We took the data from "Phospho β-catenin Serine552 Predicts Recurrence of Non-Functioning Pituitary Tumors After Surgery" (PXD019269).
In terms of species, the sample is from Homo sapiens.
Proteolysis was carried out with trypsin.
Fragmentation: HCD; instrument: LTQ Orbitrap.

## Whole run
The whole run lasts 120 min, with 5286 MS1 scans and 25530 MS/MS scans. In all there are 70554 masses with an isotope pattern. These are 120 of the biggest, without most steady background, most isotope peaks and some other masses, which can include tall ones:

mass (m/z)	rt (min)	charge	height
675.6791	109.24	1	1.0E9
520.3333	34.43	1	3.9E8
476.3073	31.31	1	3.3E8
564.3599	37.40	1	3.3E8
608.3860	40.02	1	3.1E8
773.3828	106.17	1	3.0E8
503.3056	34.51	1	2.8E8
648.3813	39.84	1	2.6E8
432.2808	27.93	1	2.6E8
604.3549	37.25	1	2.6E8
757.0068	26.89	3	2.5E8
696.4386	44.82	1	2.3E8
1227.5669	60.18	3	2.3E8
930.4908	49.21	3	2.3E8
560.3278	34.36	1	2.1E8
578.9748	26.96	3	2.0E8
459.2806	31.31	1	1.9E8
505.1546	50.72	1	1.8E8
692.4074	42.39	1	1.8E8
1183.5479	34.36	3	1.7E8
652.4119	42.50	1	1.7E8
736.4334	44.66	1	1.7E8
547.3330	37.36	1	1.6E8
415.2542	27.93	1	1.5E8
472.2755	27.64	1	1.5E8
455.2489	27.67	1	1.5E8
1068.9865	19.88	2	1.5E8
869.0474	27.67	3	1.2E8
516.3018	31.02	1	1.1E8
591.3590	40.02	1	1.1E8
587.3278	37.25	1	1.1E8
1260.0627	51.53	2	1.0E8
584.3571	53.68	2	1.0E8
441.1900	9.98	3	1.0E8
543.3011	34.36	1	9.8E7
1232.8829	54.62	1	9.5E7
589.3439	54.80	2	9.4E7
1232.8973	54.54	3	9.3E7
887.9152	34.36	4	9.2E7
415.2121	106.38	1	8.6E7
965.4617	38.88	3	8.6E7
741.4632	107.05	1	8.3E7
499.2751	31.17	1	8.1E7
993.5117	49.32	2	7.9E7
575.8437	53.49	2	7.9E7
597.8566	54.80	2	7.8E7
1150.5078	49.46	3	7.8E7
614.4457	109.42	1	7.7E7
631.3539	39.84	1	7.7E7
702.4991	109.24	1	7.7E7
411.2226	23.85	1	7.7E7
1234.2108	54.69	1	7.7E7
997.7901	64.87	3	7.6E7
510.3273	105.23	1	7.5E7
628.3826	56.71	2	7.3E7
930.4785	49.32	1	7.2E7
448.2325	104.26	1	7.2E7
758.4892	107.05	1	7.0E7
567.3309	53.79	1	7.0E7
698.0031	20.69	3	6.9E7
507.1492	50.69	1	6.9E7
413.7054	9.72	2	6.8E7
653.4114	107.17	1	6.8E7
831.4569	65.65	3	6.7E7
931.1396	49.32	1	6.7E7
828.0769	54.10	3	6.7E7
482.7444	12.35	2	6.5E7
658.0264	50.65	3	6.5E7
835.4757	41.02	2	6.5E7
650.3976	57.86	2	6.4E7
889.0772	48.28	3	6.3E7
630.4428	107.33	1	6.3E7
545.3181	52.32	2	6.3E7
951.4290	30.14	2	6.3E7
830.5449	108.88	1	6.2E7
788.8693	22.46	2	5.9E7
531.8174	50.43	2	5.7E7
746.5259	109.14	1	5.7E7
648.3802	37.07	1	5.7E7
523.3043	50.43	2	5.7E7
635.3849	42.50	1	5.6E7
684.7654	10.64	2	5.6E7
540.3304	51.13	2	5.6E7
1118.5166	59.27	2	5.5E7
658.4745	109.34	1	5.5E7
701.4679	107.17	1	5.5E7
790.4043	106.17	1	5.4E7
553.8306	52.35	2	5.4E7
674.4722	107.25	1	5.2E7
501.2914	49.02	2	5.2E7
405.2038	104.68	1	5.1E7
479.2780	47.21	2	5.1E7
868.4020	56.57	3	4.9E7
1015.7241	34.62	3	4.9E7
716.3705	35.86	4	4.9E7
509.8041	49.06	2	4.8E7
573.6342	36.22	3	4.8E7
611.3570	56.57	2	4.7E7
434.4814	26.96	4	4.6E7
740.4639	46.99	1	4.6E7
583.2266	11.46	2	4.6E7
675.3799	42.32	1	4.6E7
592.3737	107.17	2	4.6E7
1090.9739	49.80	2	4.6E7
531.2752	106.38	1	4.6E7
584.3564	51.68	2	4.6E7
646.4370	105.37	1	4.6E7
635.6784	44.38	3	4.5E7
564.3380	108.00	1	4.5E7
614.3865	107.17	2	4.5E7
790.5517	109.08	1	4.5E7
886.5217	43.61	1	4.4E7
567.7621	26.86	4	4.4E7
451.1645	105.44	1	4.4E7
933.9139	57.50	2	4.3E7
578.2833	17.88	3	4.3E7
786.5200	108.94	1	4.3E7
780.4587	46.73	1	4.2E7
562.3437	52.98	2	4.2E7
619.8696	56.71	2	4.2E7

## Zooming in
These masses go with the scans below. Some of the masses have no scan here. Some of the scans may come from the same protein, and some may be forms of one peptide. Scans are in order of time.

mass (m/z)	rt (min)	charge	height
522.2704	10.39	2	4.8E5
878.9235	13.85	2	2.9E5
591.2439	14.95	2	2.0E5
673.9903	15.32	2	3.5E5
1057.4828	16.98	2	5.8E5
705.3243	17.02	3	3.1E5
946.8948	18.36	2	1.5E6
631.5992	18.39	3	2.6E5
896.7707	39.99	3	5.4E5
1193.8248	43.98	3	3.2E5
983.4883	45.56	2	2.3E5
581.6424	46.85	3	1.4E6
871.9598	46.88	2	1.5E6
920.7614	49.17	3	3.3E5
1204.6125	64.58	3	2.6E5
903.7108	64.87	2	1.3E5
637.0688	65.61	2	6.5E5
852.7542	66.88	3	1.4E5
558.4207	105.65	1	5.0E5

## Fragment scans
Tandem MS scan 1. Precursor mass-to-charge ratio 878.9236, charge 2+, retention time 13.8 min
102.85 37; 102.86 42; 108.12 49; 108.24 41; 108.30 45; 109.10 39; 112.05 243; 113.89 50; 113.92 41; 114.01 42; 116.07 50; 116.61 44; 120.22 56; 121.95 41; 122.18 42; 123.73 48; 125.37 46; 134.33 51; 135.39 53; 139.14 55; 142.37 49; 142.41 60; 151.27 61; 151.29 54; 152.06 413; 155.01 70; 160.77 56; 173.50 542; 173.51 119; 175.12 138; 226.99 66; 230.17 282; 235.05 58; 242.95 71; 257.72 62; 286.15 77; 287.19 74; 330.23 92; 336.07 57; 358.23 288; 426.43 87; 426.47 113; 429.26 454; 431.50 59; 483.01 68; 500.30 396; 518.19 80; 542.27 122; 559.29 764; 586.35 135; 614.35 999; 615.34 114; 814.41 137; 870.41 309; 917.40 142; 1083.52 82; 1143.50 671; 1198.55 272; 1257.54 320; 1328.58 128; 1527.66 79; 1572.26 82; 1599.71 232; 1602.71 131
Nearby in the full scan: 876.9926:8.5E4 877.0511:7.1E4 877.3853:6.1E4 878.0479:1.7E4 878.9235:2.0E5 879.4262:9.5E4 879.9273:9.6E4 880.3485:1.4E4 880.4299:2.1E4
Assignment: (tmt)-GAAANPENEDQQQR (0.99)
Source protein: Talin-2 (TLN2, Q9Y4G6)
Fragment matches: {"175.12": "y1", "230.17": "tag ion", "286.15": "y2-NH3", "287.19": "b1", "330.23": "a2", "358.23": "b2", "429.26": "b3", "500.30": "b4", "542.27": "y4-NH3", "559.29": "y4", "614.35": "b5", "870.41": "precursor-NH3++", "917.40": "y7", "1083.52": "b9", "1143.50": "y9", "1198.55": "b10", "1257.54": "y10", "1328.58": "y11"}

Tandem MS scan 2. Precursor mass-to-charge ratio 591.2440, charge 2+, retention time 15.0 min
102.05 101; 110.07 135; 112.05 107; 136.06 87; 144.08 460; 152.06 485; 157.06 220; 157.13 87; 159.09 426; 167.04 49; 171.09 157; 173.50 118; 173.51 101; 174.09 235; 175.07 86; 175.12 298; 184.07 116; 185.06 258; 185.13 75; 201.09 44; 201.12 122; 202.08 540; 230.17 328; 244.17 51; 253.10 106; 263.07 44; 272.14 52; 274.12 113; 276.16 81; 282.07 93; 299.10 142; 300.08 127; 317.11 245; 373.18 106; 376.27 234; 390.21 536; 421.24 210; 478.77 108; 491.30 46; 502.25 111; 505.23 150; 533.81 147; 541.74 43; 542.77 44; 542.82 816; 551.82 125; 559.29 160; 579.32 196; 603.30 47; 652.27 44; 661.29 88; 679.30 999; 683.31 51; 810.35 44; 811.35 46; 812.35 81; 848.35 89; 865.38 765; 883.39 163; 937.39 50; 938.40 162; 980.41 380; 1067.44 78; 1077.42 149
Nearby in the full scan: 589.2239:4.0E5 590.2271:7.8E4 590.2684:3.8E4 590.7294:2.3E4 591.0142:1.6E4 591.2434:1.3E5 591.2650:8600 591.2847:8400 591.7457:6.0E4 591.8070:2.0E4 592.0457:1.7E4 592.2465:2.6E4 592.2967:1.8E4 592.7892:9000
Assignment: not identified

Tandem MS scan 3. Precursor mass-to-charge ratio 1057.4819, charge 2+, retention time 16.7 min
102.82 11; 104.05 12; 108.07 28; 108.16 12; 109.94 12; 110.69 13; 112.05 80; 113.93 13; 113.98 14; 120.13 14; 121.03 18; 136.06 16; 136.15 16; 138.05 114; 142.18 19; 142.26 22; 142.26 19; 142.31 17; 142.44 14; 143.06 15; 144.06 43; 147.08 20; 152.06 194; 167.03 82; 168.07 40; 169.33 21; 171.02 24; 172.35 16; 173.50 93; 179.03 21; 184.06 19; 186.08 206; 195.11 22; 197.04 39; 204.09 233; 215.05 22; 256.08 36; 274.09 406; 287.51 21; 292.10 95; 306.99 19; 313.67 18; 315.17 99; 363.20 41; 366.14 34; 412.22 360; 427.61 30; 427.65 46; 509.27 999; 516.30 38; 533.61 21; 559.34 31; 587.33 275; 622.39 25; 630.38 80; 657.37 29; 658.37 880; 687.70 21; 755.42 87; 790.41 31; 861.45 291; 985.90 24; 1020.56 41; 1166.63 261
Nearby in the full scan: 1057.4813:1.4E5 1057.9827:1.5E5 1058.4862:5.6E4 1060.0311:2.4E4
Assignment: (tmt)-AAGS(O-HexNAc1Hex1NeuAc2)AAPPPAQ (0.90)
Source protein: Neuron-specific vesicular protein calcyon (CALY, Q9NYX4)
Fragment matches: {"138.05": "HexNAc fragment", "144.06": "HexNAc fragment", "147.08": "y1", "168.07": "HexNAc-2H2O", "186.08": "HexNAc-H2O", "195.11": "internal PP", "204.09": "HexNAc", "274.09": "NeuAc-H2O", "292.10": "NeuAc", "315.17": "y3", "363.20": "internal APPP", "366.14": "HexHexNAc", "412.22": "y4", "509.27": "y5", "516.30": "b4", "559.34": "a5", "587.33": "b5", "630.38": "a6", "658.37": "b6", "755.42": "b7", "1020.56": "b10", "1166.63": "Y0"}

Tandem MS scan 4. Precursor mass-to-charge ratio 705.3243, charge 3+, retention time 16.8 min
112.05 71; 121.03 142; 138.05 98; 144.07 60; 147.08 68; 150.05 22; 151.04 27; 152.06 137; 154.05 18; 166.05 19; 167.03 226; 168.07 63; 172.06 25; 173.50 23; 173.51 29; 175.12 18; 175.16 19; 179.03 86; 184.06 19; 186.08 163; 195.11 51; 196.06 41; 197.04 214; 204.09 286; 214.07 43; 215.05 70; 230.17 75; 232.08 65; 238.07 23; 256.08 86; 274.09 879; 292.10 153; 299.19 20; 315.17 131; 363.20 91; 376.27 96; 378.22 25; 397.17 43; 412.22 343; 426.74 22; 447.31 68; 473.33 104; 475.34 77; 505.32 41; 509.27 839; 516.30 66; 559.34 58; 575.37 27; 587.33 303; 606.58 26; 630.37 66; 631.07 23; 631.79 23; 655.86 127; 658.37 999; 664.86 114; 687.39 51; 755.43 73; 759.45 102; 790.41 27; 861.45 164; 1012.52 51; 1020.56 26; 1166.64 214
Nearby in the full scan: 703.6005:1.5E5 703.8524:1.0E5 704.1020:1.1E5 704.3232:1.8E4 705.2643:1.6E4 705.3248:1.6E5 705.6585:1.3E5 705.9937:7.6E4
Assignment: (tmt)-AAGS(O-HexNAc1Hex1NeuAc2)AAPPPAQ (0.90)
Source protein: Neuron-specific vesicular protein calcyon (CALY, Q9NYX4)
Fragment matches: {"138.05": "HexNAc fragment", "144.07": "HexNAc fragment", "147.08": "y1", "168.07": "HexNAc-2H2O", "186.08": "HexNAc-H2O", "195.11": "internal PP", "204.09": "HexNAc", "230.17": "tag ion", "274.09": "NeuAc-H2O", "292.10": "NeuAc", "315.17": "y3", "363.20": "internal APPP", "412.22": "y4", "509.27": "y5", "516.30": "b4", "559.34": "a5", "587.33": "b5", "658.37": "b6", "755.43": "b7", "1020.56": "b10", "1166.64": "Y0"}

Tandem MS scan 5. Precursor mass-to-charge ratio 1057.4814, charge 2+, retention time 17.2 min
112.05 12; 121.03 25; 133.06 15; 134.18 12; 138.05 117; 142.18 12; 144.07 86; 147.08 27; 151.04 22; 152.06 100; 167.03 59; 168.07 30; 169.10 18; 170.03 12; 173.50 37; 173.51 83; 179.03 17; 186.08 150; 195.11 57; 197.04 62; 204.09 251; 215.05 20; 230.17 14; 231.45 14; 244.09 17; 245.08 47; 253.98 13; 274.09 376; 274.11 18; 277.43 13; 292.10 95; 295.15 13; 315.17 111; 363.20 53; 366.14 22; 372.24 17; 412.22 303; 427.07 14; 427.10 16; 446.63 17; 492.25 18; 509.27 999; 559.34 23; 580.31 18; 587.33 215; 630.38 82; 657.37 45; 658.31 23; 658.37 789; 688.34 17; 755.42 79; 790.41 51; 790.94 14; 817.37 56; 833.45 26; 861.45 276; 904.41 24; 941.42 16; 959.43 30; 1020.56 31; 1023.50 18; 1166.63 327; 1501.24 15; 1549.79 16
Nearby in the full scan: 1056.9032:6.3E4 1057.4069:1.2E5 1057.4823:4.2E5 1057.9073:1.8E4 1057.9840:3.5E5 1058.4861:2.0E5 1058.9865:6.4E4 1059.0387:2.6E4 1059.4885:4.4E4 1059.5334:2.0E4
Assignment: (tmt)-AAGS(O-HexNAc1Hex1NeuAc2)AAPPPAQ (0.90)
Source protein: Neuron-specific vesicular protein calcyon (CALY, Q9NYX4)
Fragment matches: {"138.05": "HexNAc fragment", "144.07": "HexNAc fragment", "147.08": "y1", "168.07": "HexNAc-2H2O", "169.10": "internal AP", "186.08": "HexNAc-H2O", "195.11": "internal PP", "204.09": "HexNAc", "230.17": "tag ion", "274.09": "NeuAc-H2O", "292.10": "NeuAc", "315.17": "y3", "363.20": "internal APPP", "366.14": "HexHexNAc", "372.24": "b2", "412.22": "y4", "492.25": "y5-NH3", "509.27": "y5", "559.34": "a5", "580.31": "y6", "587.33": "b5", "630.38": "a6", "658.37": "b6", "755.42": "b7", "1020.56": "b10", "1166.63": "Y0"}

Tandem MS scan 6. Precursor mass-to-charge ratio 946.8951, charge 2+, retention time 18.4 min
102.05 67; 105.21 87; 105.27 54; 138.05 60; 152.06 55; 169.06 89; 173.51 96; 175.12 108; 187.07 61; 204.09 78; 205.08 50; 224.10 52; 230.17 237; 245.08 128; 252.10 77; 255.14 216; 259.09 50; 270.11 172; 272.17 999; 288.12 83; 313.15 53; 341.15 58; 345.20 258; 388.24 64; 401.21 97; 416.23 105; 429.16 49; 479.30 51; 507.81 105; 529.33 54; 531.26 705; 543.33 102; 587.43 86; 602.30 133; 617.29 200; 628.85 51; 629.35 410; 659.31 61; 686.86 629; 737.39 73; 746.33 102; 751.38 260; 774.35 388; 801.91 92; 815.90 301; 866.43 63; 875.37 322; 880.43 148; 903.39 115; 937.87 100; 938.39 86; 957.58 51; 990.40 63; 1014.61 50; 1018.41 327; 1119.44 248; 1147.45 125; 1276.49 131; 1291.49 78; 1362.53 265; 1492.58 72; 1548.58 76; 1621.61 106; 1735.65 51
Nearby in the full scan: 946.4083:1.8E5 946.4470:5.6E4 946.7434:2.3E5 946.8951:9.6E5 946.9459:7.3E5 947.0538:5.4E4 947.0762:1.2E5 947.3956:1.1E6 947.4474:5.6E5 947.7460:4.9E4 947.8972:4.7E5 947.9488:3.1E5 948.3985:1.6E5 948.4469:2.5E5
Assignment: (tmt)-DADAGDEDEESEEPR (0.99)
Source protein: Opioid growth factor receptor (OGFR, Q9NZT2)
Fragment matches: {"102.05": "imm E", "175.12": "y1", "187.07": "internal AD", "230.17": "tag ion", "245.08": "internal DE", "255.14": "y2-NH3", "259.09": "internal EE", "272.17": "y2", "345.20": "b1", "388.24": "a2", "401.21": "y3", "416.23": "b2", "531.26": "b3", "602.30": "b4", "617.29": "y5", "659.31": "b5", "746.33": "y6", "774.35": "b6", "875.37": "y7", "903.39": "b7", "990.40": "y8", "1018.41": "b8", "1119.44": "y9", "1147.45": "b9", "1276.49": "b10", "1291.49": "y11", "1362.53": "y12", "1492.58": "b12", "1548.58": "y14", "1621.61": "b13"}

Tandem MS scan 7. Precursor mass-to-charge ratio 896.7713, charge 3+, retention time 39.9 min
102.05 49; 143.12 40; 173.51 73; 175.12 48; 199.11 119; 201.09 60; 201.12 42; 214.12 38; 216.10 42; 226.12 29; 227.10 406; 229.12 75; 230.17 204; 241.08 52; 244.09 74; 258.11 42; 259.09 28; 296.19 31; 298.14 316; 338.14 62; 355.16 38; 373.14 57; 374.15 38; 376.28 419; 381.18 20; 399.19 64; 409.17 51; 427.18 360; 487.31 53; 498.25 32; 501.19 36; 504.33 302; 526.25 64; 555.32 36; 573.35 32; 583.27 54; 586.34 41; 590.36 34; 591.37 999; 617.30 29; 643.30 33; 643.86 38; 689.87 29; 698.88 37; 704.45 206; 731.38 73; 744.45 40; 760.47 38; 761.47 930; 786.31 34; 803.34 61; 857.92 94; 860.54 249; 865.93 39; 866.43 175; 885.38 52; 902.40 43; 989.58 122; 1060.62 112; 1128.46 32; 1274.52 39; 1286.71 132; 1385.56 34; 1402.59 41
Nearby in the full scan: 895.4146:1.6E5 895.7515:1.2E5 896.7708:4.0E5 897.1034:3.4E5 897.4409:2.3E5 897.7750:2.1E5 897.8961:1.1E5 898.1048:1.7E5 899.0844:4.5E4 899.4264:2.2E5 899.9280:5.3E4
Assignment: LDVNSNC(cam)VNEEQPEAEVGISQK(tmt) (0.99)
Source protein: Ankyrin repeat and MYND domain-containing protein 2 (ANKMY2, Q8IV38)
Fragment matches: {"102.05": "imm E", "199.11": "internal PE-CO", "201.09": "internal EA", "201.12": "a2", "214.12": "internal VN", "216.10": "internal SQ", "226.12": "internal QP", "227.10": "internal PE", "229.12": "b2", "230.17": "tag ion", "241.08": "internal EE-H2O", "244.09": "internal NE", "258.11": "internal EQ", "259.09": "internal EE", "296.19": "y3++", "298.14": "internal PEA", "355.16": "internal EQP", "373.14": "internal NEE", "374.15": "internal NC(cam)V", "376.28": "y1", "427.18": "internal PEAE", "487.31": "y2-NH3", "501.19": "internal NEEQ", "504.33": "y2", "526.25": "internal PEAEV", "573.35": "y3-H2O", "583.27": "internal PEAEVG", "591.37": "y3", "643.30": "b6", "643.86": "y10++", "698.88": "y11-H2O++", "704.45": "y4", "744.45": "y5-NH3", "761.47": "y5", "786.31": "b7-NH3", "803.34": "b7", "860.54": "y6", "885.38": "b8-NH3", "902.40": "b8", "989.58": "y7", "1060.62": "y8", "1128.46": "b10-NH3", "1274.52": "b11", "1286.71": "y10", "1385.56": "b12-NH3", "1402.59": "b12"}

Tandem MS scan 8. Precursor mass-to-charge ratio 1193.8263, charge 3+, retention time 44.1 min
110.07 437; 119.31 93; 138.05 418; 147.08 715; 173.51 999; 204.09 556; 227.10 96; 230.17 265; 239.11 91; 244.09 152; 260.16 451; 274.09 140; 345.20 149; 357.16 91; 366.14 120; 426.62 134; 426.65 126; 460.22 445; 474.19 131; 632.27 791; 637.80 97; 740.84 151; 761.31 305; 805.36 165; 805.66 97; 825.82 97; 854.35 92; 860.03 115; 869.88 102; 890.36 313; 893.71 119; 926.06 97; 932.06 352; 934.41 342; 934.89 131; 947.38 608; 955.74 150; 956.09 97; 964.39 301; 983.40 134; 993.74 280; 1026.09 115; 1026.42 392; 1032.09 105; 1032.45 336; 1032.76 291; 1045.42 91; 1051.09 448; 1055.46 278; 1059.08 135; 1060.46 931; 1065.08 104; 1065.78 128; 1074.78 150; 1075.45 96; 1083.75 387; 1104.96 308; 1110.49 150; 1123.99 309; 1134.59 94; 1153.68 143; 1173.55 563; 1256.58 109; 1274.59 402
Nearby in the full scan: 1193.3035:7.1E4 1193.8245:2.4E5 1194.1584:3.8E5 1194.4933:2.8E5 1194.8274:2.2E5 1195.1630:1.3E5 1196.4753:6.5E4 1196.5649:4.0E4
Assignment: (tmt)-DDGDEEGLLTHS(ph)EEELEHSQDTDADDGALQ (0.99)
Source protein: RNA-binding protein Raly (RALY, Q9UKM9)
Fragment matches: {"110.07": "imm H", "147.08": "y1", "230.17": "tag ion", "239.11": "internal TH", "244.09": "internal QD", "260.16": "y2", "345.20": "b1", "460.22": "b2", "632.27": "b4", "740.84": "b12-H3PO4++", "761.31": "b5", "805.36": "b13-H3PO4++", "854.35": "b13++", "869.88": "b14-H3PO4++", "890.36": "b6", "934.41": "b15-H3PO4++", "947.38": "b7", "983.40": "b15++", "1055.46": "b17-H3PO4++", "1060.46": "b8", "1123.99": "b18-H3PO4++", "1173.55": "b9", "1256.58": "b10-H2O", "1274.59": "b10"}

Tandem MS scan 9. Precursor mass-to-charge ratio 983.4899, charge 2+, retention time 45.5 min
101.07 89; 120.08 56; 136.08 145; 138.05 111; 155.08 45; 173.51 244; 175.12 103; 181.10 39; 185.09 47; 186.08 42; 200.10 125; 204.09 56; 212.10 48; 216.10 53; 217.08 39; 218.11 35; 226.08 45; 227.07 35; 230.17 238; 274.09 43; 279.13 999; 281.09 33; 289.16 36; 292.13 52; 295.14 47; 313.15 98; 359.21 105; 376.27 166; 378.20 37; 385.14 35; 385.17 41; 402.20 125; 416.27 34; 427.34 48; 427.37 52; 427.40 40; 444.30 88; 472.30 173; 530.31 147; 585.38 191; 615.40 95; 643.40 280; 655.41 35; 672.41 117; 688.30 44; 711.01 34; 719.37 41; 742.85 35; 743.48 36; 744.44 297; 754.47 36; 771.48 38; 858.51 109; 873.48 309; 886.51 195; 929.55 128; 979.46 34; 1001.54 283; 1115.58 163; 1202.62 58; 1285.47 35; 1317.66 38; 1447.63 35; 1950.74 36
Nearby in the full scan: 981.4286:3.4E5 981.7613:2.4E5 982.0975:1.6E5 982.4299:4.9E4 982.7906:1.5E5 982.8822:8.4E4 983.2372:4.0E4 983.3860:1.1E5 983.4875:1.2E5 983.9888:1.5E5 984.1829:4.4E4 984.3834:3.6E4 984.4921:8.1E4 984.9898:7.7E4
Assignment: (tmt)-SVNLTEQNSNNSAVPY (0.99)
Source protein: Isoform 2 of Supervillin (SVIL, O95425-2) (or a close relative)
Fragment matches: {"101.07": "imm Q", "136.08": "imm Y", "230.17": "tag ion", "279.13": "y2", "378.20": "y3", "416.27": "b2", "530.31": "b3", "615.40": "a4", "643.40": "b4", "744.44": "b5", "873.48": "b6", "1001.54": "b7", "1115.58": "b8", "1202.62": "b9"}

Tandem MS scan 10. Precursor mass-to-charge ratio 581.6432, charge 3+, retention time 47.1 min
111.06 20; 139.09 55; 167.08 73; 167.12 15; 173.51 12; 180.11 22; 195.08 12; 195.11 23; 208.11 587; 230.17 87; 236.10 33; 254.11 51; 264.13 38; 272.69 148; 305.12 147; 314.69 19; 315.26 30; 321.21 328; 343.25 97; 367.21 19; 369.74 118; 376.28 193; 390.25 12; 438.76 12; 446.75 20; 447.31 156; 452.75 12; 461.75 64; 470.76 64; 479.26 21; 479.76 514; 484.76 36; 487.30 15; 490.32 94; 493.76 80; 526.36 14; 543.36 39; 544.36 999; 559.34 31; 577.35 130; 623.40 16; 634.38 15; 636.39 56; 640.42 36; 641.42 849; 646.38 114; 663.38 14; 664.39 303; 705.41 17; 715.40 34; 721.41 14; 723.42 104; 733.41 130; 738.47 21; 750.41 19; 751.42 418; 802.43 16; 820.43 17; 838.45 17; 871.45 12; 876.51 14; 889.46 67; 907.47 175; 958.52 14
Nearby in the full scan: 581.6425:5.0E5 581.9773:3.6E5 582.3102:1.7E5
Assignment: (tmt)-LFSSSSS(ph)PPPAK(tmt) (0.98)
Source protein: C-Jun-amino-terminal kinase-interacting protein 3 (MAPK8IP3, Q9UPT6)
Fragment matches: {"167.12": "internal PP-CO", "195.11": "internal PP", "230.17": "tag ion", "272.69": "y3++", "315.26": "a1", "321.21": "y4++", "343.25": "b1", "369.74": "y5++", "376.28": "y1", "447.31": "y2", "490.32": "b2", "526.36": "y3-H2O", "544.36": "y3", "559.34": "b3-H2O", "577.35": "b3", "623.40": "y4-H2O", "636.39": "a4", "641.42": "y4", "646.38": "b4-H2O", "664.39": "b4", "723.42": "a5", "733.41": "b5-H2O", "738.47": "y5", "751.42": "b5", "820.43": "b6-H2O", "838.45": "b6", "907.47": "b7-H3PO4"}

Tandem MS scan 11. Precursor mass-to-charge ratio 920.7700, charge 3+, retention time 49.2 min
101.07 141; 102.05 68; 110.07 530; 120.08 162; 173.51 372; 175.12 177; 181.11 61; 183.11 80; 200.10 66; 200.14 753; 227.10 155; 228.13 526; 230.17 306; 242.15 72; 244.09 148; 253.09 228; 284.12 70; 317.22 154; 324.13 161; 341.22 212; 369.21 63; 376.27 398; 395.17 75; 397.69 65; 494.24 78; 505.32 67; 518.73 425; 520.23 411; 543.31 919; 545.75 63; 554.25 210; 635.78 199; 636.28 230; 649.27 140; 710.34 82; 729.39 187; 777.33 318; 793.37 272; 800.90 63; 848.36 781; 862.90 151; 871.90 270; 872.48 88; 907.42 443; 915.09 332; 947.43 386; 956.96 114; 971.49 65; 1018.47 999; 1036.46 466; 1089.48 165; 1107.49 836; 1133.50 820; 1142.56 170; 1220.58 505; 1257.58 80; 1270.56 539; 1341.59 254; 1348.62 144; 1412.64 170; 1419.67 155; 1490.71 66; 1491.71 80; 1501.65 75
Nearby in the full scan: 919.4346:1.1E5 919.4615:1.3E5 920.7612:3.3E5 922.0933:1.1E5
Assignment: no confident match

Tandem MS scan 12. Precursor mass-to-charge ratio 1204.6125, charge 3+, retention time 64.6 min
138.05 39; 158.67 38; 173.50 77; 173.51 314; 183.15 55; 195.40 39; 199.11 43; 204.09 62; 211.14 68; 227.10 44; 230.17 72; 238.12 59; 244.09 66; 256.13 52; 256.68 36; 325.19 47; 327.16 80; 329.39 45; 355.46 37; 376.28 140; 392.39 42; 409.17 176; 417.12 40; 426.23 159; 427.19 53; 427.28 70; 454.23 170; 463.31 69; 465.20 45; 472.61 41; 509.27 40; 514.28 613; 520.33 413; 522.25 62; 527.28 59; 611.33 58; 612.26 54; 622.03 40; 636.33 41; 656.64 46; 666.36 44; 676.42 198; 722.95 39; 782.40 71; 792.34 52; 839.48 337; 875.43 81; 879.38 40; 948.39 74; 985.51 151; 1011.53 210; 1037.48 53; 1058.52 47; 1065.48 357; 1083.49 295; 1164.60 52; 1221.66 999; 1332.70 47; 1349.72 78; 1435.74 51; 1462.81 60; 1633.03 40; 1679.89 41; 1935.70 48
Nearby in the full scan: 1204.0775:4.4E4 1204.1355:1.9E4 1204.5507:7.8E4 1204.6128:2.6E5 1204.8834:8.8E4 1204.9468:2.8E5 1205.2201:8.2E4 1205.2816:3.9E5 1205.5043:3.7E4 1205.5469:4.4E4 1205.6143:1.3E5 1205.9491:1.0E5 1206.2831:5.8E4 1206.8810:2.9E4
Assignment: (tmt)-SNT(ph)PTSSVPSAAVTPLNESLQPLGDYGVGSK(tmt) (0.80); else (tmt)-S(ph)NTPTSSVPSAAVTPLNESLQPLGDYGVGSK(tmt) (0.10)
The doubt is over which residue is modified.
Source protein: C-Jun-amino-terminal kinase-interacting protein 3 (MAPK8IP3, Q9UPT6)
Fragment matches for the first candidate: {"183.15": "internal PL-CO", "199.11": "internal PT", "211.14": "internal PL", "230.17": "tag ion", "238.12": "internal PSA-H2O", "244.09": "internal NE", "256.13": "internal PSA", "325.19": "internal PLN", "327.16": "internal PSAA", "376.28": "y1", "426.23": "internal TPLN", "454.23": "internal PLNE", "463.31": "y2", "514.28": "b3-H3PO4", "520.33": "y3", "527.28": "internal PSAAVT", "611.33": "y10++", "612.26": "b3", "666.36": "y11-H2O++", "676.42": "y5", "792.34": "b5-H2O", "839.48": "y6", "879.38": "b6-H2O", "985.51": "b8-H3PO4", "1011.53": "y8", "1065.48": "b8-H2O", "1083.49": "b8", "1164.60": "y21-NH3++", "1221.66": "y10", "1332.70": "y11-NH3", "1349.72": "y11", "1462.81": "y12"}

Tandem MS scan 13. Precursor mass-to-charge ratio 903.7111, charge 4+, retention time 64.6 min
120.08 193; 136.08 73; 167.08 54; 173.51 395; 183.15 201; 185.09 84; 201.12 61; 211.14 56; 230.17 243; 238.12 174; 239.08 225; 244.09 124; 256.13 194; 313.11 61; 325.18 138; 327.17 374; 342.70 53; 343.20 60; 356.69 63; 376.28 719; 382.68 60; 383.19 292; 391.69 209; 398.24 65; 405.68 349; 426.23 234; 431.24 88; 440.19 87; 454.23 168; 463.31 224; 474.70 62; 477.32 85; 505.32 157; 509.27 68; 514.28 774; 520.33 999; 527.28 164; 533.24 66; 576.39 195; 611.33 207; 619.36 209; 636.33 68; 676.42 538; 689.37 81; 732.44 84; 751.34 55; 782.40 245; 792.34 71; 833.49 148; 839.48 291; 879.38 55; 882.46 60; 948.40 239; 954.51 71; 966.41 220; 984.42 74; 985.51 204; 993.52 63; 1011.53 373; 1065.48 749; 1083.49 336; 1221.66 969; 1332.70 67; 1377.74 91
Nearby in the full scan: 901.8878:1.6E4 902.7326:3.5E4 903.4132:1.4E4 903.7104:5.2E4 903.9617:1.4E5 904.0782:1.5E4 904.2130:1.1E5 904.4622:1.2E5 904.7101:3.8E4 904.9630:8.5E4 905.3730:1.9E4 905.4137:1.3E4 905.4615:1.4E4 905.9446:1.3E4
Assignment: (tmt)-SNT(ph)PTSSVPSAAVTPLNESLQPLGDYGVGSK(tmt) (0.90)
Source protein: C-Jun-amino-terminal kinase-interacting protein 3 (MAPK8IP3, Q9UPT6)
Fragment matches: {"136.08": "imm Y", "167.08": "internal PS-H2O", "183.15": "internal PL-CO", "185.09": "internal PS", "201.12": "internal VT", "211.14": "internal PL", "230.17": "tag ion", "238.12": "internal PSA-H2O", "244.09": "internal NE", "256.13": "internal PSA", "325.18": "internal PLN", "327.17": "internal PSAA", "343.20": "internal AAVT", "376.28": "y1", "383.19": "internal PLGD", "426.23": "internal TPLN", "431.24": "b2", "454.23": "internal PLNE", "463.31": "y2", "514.28": "b3-H3PO4", "520.33": "y3", "527.28": "internal PSAAVT", "611.33": "y10++", "676.42": "y5", "792.34": "b5-H2O", "839.48": "y6", "879.38": "b6-H2O", "954.51": "y7", "966.41": "b7-H2O", "984.42": "b7", "985.51": "b8-H3PO4", "993.52": "y8-H2O", "1011.53": "y8", "1065.48": "b8-H2O", "1083.49": "b8", "1221.66": "y10", "1332.70": "y11-NH3"}

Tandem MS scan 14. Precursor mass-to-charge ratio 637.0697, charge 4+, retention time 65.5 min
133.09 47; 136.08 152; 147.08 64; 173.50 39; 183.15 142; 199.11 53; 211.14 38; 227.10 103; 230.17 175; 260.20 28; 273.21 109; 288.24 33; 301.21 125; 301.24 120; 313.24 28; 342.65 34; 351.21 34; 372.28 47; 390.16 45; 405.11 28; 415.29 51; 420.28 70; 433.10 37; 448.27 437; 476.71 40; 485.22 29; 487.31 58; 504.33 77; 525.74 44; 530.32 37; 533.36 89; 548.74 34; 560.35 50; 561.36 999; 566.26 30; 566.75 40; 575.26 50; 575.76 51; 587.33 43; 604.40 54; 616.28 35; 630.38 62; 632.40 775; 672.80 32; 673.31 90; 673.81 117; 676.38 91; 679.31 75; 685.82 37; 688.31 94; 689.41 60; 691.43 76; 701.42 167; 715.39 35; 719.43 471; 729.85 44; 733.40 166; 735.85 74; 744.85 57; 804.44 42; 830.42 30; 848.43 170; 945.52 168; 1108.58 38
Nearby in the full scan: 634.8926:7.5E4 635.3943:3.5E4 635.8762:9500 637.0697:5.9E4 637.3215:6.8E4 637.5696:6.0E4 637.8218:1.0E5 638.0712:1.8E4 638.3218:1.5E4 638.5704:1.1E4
Assignment: no reliable match

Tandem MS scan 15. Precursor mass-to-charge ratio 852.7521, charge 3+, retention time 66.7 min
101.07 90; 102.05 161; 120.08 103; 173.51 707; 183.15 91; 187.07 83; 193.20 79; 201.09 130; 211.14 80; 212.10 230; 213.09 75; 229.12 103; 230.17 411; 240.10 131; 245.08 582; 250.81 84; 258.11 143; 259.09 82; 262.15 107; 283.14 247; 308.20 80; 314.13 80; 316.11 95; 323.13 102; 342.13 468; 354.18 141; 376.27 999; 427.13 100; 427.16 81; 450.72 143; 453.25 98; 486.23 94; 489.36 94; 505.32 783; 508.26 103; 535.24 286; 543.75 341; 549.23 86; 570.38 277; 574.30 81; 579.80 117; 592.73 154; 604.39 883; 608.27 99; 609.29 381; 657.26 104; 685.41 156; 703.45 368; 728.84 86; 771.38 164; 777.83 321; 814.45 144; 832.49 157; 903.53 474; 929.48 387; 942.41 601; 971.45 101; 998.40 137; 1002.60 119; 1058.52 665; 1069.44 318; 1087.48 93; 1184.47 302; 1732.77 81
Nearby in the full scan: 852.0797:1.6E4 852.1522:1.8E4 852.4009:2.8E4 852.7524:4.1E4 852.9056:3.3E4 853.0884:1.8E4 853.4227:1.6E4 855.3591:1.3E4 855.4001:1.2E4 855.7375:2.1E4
Assignment: (tmt)-SQES(ph)QEADEQLVAEVVEK(tmt) (0.98)
Source protein: Transforming acidic coiled-coil-containing protein 1 (TACC1, O75410)
Fragment matches: {"101.07": "imm Q", "102.05": "imm E", "230.17": "tag ion", "316.11": "internal EAD", "376.27": "y1", "505.32": "y2", "574.30": "b3", "604.39": "y3", "703.45": "y4", "771.38": "b5-H3PO4", "832.49": "y5", "903.53": "y6", "971.45": "b7-H3PO4", "998.40": "b6", "1002.60": "y7", "1069.44": "b7", "1184.47": "b8"}

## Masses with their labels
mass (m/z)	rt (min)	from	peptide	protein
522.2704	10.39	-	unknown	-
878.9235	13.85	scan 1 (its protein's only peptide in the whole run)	(tmt)-GAAANPENEDQQQR	TLN2 (rests on one peptide)
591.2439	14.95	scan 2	unknown	-
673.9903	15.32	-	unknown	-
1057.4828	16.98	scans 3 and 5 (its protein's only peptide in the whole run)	(tmt)-AAGS(O-HexNAc1Hex1NeuAc2)AAPPPAQ	CALY (rests on one peptide)
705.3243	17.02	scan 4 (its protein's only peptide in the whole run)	(tmt)-AAGS(O-HexNAc1Hex1NeuAc2)AAPPPAQ	CALY (rests on one peptide)
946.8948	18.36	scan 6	(tmt)-DADAGDEDEESEEPR	OGFR
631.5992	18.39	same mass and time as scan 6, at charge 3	(tmt)-DADAGDEDEESEEPR	OGFR
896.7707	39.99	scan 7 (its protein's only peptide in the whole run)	LDVNSNC(cam)VNEEQPEAEVGISQK(tmt)	ANKMY2 (rests on one peptide)
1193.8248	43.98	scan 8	(tmt)-DDGDEEGLLTHS(ph)EEELEHSQDTDADDGALQ	RALY
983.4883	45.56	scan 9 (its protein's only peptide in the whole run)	(tmt)-SVNLTEQNSNNSAVPY	SVIL (or a close relative) (rests on one peptide)
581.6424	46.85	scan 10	(tmt)-LFSSSSS(ph)PPPAK(tmt)	MAPK8IP3
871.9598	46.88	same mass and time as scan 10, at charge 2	(tmt)-LFSSSSS(ph)PPPAK(tmt)	MAPK8IP3
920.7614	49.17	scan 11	unknown	-
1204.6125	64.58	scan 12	(tmt)-SNT(ph)PTSSVPSAAVTPLNESLQPLGDYGVGSK(tmt) (site uncertain)	MAPK8IP3
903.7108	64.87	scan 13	(tmt)-SNT(ph)PTSSVPSAAVTPLNESLQPLGDYGVGSK(tmt)	MAPK8IP3
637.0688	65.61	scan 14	unknown	-
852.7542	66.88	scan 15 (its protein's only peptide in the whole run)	(tmt)-SQES(ph)QEADEQLVAEVVEK(tmt)	TACC1 (rests on one peptide)
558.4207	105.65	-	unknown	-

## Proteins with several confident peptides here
- Scans 10, 12 and 13: 2 peptides of C-Jun-amino-terminal kinase-interacting protein 3 (MAPK8IP3, Q9UPT6). These scans cover residues 273-303 and 579-590 of its 1336 residues.